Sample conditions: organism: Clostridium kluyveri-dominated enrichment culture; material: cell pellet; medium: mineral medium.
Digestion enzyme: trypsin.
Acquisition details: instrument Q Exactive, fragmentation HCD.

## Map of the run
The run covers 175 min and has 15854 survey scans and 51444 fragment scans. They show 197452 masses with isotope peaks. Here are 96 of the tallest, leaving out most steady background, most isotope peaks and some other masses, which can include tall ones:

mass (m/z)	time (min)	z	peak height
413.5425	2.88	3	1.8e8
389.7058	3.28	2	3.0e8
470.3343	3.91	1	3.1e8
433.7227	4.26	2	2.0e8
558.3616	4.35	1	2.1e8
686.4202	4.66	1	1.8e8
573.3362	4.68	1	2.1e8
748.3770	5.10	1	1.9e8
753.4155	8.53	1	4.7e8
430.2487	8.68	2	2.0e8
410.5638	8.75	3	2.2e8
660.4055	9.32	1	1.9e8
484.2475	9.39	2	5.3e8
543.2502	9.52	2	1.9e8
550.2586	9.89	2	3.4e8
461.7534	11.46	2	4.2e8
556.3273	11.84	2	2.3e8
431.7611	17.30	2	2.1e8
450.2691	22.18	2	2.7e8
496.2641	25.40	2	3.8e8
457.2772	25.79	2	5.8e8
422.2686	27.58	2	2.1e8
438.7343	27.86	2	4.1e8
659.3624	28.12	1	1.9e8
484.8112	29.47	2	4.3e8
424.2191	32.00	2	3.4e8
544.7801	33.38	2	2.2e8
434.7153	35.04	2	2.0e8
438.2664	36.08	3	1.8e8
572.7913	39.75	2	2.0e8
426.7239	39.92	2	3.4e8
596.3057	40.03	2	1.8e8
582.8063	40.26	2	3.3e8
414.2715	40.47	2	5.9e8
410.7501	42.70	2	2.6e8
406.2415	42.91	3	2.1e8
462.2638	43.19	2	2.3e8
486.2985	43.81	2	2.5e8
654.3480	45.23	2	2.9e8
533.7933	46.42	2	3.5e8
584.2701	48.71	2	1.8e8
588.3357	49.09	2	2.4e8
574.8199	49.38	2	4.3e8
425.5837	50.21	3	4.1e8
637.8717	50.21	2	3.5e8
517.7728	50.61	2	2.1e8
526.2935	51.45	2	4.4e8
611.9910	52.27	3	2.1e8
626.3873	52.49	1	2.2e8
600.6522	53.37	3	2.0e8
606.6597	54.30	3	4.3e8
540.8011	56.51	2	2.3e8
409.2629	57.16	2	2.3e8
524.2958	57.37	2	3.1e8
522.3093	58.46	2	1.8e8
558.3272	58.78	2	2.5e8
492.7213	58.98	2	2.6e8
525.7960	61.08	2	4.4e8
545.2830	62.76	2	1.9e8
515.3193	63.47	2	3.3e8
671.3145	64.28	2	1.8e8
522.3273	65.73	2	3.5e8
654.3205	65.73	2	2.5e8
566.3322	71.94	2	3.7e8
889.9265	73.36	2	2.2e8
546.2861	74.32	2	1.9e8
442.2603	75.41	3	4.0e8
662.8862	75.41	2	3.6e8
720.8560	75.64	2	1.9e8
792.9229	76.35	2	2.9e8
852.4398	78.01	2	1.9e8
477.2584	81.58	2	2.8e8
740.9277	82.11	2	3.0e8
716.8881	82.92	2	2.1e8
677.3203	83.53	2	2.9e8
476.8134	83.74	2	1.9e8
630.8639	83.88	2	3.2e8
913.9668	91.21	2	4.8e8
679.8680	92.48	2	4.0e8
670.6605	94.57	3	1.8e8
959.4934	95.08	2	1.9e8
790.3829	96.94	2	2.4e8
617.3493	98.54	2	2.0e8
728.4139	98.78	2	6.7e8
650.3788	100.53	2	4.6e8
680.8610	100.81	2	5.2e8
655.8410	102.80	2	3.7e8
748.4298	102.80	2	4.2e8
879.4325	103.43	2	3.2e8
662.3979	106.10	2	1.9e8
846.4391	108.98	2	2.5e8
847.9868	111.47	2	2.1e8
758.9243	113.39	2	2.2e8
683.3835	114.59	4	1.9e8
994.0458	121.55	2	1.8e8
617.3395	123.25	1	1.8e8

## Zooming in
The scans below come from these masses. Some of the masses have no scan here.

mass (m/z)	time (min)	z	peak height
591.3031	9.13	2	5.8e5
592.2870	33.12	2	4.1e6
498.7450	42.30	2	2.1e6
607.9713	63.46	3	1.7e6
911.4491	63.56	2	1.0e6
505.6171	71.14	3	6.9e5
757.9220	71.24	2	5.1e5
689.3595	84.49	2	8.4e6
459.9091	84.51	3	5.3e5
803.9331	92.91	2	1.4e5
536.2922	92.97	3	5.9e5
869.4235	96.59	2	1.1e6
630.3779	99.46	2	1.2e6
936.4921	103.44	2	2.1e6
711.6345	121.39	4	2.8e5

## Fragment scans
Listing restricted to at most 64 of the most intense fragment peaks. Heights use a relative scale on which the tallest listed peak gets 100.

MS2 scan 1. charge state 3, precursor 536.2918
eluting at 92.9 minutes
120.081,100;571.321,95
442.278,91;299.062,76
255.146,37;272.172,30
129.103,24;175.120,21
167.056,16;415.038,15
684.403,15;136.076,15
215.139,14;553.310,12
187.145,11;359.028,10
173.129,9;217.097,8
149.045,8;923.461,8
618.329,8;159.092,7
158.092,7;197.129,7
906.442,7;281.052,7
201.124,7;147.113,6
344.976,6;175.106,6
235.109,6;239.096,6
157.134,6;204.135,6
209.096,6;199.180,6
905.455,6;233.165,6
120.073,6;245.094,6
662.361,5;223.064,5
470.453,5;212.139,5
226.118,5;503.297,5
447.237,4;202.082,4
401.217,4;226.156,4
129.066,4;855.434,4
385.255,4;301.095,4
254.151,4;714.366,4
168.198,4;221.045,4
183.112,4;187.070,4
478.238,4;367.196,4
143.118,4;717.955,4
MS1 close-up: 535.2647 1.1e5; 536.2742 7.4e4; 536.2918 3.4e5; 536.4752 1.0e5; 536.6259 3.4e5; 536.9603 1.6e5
Assignments: 120.081: imm(F) | 571.321: y5 | 442.278: y4 | 255.146: y2-NH3 | 272.172: y2 | 175.120: y1 | 684.403: y6 | 215.139: TI internal | 553.310: y5-H2O | 187.145: TI-CO internal | 923.461: b8 | 618.329: b5 | 158.092: y1-NH3 | 197.129: TI-H2O internal | 906.442: b8-NH3 | 905.455: b8-H2O | 245.094: b2-NH3 | 503.297: b4 | 385.255: y3 | 187.070: EG internal
Hits:
  FNKLDFGTIEGLPR	firm

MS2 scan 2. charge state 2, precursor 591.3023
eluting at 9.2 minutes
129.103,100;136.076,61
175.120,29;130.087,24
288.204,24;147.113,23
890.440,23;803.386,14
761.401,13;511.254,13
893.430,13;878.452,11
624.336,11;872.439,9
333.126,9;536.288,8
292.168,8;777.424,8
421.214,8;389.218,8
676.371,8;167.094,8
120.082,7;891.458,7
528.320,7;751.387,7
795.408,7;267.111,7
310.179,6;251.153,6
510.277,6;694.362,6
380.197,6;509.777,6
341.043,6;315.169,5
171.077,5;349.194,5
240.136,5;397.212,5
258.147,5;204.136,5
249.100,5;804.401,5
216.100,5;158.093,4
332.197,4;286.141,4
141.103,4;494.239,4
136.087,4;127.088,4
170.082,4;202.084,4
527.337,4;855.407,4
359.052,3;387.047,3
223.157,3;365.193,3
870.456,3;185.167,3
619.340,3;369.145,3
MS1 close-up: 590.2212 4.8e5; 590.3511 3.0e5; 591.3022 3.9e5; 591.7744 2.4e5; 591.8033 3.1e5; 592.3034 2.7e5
Assignments: 129.103: y1-H2O | 136.076: imm(Y) | 130.087: y1-NH3 | 147.113: y1 | 890.440: y7 | 761.401: y6 | 511.254: y4 | 624.336: y5 | 872.439: b7 | 292.168: b2 | 421.214: b3 | 310.179: y2 | 510.277: y8++ 13C | 380.197: EHL internal | 509.777: y8++ | 315.169: LNS internal | 397.212: y3 | 494.239: EHLN internal | 855.407: b7-NH3
Hits:
  YKEHLNSYK	firm

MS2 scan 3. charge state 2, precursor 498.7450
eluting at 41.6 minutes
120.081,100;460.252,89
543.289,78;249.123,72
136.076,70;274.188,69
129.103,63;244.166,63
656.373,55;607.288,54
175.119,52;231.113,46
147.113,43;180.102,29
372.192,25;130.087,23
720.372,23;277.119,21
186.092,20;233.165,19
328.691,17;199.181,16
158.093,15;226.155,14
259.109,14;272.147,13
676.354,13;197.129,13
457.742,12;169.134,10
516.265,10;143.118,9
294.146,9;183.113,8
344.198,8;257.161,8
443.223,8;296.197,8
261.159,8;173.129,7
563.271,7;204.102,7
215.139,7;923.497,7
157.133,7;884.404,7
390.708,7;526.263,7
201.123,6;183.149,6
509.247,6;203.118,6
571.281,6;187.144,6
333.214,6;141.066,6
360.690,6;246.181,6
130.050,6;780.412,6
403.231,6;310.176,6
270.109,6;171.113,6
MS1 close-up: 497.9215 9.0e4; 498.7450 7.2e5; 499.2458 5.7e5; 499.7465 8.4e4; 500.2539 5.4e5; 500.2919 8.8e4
Assignments: 120.081: imm(F) | 460.252: y4 | 543.289: y5-CH4SO | 249.123: a2 | 274.188: y2 | 656.373: y6-CH4SO | 607.288: y5 | 175.119: y1 | 372.192: b3-H2O | 720.372: y6 | 277.119: b2 | 233.165: FL-CO internal | 328.691: y6-CH4SO++ | 158.093: y1-NH3 | 259.109: b2-H2O | 257.161: y2-NH3 | 443.223: y4-NH3 | 261.159: FL internal | 360.690: y6++ | 403.231: y3
Hits:
  EFLM(+15.99)GEVR	firm

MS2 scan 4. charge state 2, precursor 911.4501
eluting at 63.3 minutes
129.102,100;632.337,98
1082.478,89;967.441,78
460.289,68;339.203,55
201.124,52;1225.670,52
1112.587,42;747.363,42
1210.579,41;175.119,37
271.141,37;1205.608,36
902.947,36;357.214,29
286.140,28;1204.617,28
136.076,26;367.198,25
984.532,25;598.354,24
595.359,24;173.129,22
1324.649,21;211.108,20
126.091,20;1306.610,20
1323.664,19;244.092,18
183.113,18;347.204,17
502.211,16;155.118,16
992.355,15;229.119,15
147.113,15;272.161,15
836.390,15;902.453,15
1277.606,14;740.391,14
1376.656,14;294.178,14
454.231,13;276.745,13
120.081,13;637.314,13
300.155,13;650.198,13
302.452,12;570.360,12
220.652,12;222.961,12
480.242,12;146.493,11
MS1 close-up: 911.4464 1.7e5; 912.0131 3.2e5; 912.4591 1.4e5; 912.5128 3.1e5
Assignments: 632.337: y6 | 1082.478: y10 | 967.441: y9 | 460.289: y4 | 201.124: a2 | 747.363: y7 | 1210.579: y11 | 175.119: y1 | 271.141: GVN internal | 902.947: prec-NH3++ | 357.214: LKD internal | 286.140: b3 | 136.076: imm(Y) | 367.198: b4-H2O | 211.108: b2-H2O | 1323.664: y12 | 347.204: y3 | 229.119: b2 | 902.453: prec-H2O++
Hits:
  EVGVNLKDGYN(+0.98)GDLTAR	firm

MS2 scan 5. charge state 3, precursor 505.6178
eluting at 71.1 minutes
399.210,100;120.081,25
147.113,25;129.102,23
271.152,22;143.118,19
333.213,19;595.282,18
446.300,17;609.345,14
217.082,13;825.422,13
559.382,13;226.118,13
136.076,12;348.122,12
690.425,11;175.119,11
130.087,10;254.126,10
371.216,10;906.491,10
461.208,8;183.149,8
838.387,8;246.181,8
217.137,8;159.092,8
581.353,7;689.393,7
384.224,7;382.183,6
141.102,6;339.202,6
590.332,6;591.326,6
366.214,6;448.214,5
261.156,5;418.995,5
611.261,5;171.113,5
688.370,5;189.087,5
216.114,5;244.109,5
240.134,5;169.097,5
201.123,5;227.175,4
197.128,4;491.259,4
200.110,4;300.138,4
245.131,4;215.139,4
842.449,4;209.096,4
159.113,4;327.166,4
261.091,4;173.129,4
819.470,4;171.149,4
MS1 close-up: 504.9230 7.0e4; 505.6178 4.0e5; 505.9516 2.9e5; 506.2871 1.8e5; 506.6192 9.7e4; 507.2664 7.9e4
Assignments: 399.210: b3 | 147.113: y1 | 129.102: y1-H2O | 271.152: b2 | 333.213: y3 | 446.300: y4 | 609.345: b5 | 217.082: SE internal | 825.422: b7 | 559.382: y5 | 226.118: QP internal | 348.122: SEM internal | 690.425: y6 | 130.087: y1-NH3 | 254.126: b2-NH3 | 371.216: a3 | 906.491: y8 | 461.208: LSEM internal | 246.181: y2 | 217.137: ML-CO internal | 581.353: a5 | 382.183: b3-NH3 | 339.202: QPL internal | 189.087: SE-CO internal | 201.123: LS internal | 227.175: LI internal | 200.110: b3++ | 245.131: ML internal | 215.139: y4-NH3++ | 261.091: EM internal | 173.129: LS-CO internal | 819.470: y7
Hits:
  NRQPLSEMLISVK	firm

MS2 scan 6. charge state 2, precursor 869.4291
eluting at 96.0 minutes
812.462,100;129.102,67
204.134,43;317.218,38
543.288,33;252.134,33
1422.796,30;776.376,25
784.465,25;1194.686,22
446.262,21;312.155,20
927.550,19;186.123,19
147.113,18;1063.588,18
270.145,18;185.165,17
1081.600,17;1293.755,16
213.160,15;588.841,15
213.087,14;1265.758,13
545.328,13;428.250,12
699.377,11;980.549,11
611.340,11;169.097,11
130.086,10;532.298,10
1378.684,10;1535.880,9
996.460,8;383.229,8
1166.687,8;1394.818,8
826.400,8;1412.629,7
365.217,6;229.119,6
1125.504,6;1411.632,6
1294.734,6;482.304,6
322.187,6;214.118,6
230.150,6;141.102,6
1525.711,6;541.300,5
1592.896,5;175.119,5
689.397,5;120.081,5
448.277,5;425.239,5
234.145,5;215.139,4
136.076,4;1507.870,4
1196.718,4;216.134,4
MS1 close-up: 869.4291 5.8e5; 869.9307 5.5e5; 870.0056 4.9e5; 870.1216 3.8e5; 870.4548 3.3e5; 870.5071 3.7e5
Assignments: 776.376: y6 | 185.165: a2 | 213.160: b2 | 996.460: y8 | 1125.504: y9 | 322.187: y2 | 1525.711: y13 | 175.119: y1 | 120.081: imm(F) | 136.076: imm(Y)
Hits:
  IVIGTEEGYPPMEFR	good

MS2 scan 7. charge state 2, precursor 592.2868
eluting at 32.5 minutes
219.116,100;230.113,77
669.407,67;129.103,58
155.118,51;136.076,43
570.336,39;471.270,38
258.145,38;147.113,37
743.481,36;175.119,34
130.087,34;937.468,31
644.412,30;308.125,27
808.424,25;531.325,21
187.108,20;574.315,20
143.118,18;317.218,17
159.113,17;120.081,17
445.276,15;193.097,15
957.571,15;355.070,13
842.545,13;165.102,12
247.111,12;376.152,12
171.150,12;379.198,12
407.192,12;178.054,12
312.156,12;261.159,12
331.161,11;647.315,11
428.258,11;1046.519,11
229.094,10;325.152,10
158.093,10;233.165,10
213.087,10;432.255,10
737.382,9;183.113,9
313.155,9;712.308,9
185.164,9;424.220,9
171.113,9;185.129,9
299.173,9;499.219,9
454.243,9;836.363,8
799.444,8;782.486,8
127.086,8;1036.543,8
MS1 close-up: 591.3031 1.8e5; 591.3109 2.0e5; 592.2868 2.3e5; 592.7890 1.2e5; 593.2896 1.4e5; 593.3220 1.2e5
Assignments: 219.116: a2 | 129.103: y1-H2O | 136.076: imm(Y) | 147.113: y1 | 130.087: y1-NH3 | 937.468: y8 | 808.424: y7 | 574.315: y5 | 317.218: y3 | 445.276: y4 | 247.111: b2 | 376.152: b3 | 312.156: b3-CH4SO | 428.258: y4-NH3 | 737.382: y6 | 183.113: b2-CH4SO | 299.173: QGL internal | 1036.543: y9
Hits:
  M(+15.99)VEAYEQGLK	firm

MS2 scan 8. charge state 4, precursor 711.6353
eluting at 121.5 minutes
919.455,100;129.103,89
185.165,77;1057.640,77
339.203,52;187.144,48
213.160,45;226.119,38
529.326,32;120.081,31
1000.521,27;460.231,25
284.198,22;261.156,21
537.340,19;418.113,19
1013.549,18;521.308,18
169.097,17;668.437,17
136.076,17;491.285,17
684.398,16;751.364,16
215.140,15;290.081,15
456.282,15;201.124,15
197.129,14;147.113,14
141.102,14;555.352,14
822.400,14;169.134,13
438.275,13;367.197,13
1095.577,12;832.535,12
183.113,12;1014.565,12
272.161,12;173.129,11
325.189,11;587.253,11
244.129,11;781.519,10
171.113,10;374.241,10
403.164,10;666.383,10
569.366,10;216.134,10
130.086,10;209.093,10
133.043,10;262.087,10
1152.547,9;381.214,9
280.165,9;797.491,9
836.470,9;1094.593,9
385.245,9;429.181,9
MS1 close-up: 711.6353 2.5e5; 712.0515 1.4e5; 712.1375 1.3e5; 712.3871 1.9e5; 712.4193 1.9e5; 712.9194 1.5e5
Assignments: 129.103: y1-H2O | 1000.521: y9 | 261.156: y2 | 1013.549: b10 | 684.398: b7 | 197.129: b2 | 147.113: y1 | 169.134: a2 | 244.129: y2-NH3 | 374.241: y3 | 666.383: b7-H2O | 130.086: y1-NH3 | 133.043: imm(C(cam)) | 280.165: b3-H2O | 797.491: b8
Hits:
  VPTVTVSITDLVC(+57.02)ELSKPATVEEINK at M+1	good

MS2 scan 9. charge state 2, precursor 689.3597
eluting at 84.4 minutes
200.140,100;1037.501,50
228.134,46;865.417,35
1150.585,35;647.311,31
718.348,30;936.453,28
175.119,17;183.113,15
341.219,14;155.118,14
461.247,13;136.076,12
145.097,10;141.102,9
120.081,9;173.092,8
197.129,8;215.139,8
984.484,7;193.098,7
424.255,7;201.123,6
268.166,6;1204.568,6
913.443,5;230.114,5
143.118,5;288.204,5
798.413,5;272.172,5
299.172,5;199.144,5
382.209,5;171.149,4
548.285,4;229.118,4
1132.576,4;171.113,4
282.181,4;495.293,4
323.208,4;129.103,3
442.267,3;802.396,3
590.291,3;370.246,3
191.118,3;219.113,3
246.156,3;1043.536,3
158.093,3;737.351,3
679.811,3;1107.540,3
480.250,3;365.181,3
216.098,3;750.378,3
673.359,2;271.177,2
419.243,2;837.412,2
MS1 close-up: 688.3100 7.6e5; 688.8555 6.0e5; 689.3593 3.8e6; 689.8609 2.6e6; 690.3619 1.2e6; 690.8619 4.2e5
Assignments: 200.140: a2 | 1037.501: y10 | 228.134: b2 | 865.417: y8 | 1150.585: y11 | 647.311: y6 | 718.348: y7 | 936.453: y9 | 175.119: y1 | 341.219: b3 | 461.247: y4 | 145.097: TA-CO internal | 120.081: imm(F) | 173.092: TA internal | 197.129: LT-H2O internal | 215.139: LT internal | 424.255: b4-H2O | 495.293: b5-H2O | 323.208: b3-H2O | 442.267: b4 | 590.291: y5 | 191.118: AF-CO internal | 219.113: AF internal | 246.156: y2 | 158.093: y1-NH3 | 216.098: SQ internal
Hits:
  NILTAFAGESQAR	firm

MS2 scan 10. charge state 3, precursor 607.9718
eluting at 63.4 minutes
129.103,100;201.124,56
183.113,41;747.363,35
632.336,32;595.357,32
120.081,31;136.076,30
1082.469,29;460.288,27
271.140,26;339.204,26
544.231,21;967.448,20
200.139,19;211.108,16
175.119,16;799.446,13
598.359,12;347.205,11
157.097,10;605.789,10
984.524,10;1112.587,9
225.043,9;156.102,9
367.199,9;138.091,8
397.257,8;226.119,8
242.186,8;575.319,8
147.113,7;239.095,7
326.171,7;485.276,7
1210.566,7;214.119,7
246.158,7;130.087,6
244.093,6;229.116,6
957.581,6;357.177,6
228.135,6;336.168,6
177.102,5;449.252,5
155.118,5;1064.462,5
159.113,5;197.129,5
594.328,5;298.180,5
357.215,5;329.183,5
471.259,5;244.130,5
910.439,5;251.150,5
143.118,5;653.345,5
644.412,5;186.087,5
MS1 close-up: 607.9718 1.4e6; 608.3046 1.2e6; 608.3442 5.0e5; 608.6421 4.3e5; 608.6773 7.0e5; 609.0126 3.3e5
The same neutral mass as scan 4, at another charge and at about the same time. Recurring here: that scan's y1, y3, y4, y6, y7, y9, y10 and y11.
Assignments: 201.124: a2 | 747.363: y7 | 632.336: y6 | 136.076: imm(Y) | 1082.469: y10 | 460.288: y4 | 271.140: GVN internal | 967.448: y9 | 211.108: b2-H2O | 175.119: y1 | 347.205: y3 | 605.789: y11++ | 367.199: b4-H2O | 575.319: y5 | 1210.566: y11 | 246.158: y2 | 229.116: b2 | 1064.462: y10-H2O | 594.328: b6-H2O | 357.215: LKD internal | 471.259: NLKD internal | 910.439: y8
Hits:
  EVGVNLKDGYN(+0.98)GDLTAR	firm

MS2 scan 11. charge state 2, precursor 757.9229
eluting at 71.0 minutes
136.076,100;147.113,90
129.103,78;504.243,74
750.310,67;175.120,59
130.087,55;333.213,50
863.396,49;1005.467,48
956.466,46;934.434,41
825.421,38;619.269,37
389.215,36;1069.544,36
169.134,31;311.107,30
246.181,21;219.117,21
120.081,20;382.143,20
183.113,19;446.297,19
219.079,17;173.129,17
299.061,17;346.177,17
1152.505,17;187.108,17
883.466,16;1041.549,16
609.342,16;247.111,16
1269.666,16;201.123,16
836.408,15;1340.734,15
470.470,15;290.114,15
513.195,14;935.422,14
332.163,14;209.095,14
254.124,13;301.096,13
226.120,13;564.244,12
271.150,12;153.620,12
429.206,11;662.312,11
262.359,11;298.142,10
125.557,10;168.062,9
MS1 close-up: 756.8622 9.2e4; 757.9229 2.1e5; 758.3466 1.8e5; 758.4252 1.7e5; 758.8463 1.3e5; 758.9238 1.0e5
Same neutral mass as scan 5, in a different charge state and at about the same time. Recurring here: scan 5's b2, b5, b7, y1, y2, y3 and y4.
Assignments: 147.113: y1 | 129.103: y1-H2O | 130.087: y1-NH3 | 333.213: y3 | 956.466: b8 | 825.421: b7 | 1069.544: b9 | 246.181: y2 | 446.297: y4 | 1041.549: a9 | 609.342: b5 | 1269.666: b11 | 254.124: b2-NH3 | 271.150: b2
Hits:
  NRQPLSEMLISVK	firm

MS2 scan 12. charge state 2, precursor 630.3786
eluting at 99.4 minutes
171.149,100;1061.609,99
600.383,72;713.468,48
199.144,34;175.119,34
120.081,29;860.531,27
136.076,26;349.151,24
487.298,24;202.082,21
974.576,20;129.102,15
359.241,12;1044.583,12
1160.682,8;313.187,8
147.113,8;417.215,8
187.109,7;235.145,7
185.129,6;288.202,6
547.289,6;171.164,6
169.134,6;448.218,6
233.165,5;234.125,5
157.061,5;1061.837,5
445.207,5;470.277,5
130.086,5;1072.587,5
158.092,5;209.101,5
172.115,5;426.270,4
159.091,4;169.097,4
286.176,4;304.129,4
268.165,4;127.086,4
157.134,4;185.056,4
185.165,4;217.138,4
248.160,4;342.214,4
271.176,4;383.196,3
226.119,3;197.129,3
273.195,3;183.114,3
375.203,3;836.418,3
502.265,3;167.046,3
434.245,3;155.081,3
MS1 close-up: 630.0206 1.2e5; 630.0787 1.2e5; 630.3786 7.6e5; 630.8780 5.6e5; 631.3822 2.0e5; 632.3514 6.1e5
Assignments: 171.149: a2 | 1061.609: y9 | 600.383: y5 | 713.468: y6 | 199.144: b2 | 175.119: y1 | 120.081: imm(F) | 860.531: y7 | 349.151: SNF internal | 487.298: y4 | 202.082: SN internal | 974.576: y8 | 359.241: y3 | 1044.583: y9-NH3 | 1160.682: y10 | 313.187: IQA internal | 187.109: VS internal | 185.129: AL internal | 288.202: y2 | 547.289: b5 | 448.218: VSNF internal | 470.277: y4-NH3 | 158.092: y1-NH3 | 426.270: IIQA internal | 169.097: VS-H2O internal | 286.176: b3 | 268.165: b3-H2O | 157.134: AL-CO internal | 342.214: y3-NH3 | 271.176: y2-NH3 | 383.196: b4-NH3 | 375.203: NFI internal
Hits:
  VVSNFIIQALR	firm

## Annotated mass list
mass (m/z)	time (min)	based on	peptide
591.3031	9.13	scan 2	YKEHLNSYK
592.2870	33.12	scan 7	M(+15.99)VEAYEQGLK
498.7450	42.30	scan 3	EFLM(+15.99)GEVR
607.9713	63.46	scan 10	EVGVNLKDGYN(+0.98)GDLTAR
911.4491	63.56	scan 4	EVGVNLKDGYN(+0.98)GDLTAR
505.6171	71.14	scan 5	NRQPLSEMLISVK
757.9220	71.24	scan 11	NRQPLSEMLISVK
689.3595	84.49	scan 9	NILTAFAGESQAR
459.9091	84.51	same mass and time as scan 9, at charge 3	NILTAFAGESQAR
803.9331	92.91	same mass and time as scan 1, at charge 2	FNKLDFGTIEGLPR
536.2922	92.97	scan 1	FNKLDFGTIEGLPR
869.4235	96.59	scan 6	IVIGTEEGYPPMEFR
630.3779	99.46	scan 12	VVSNFIIQALR
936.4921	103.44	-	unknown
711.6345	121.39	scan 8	VPTVTVSITDLVC(+57.02)ELSKPATVEEINK at M+1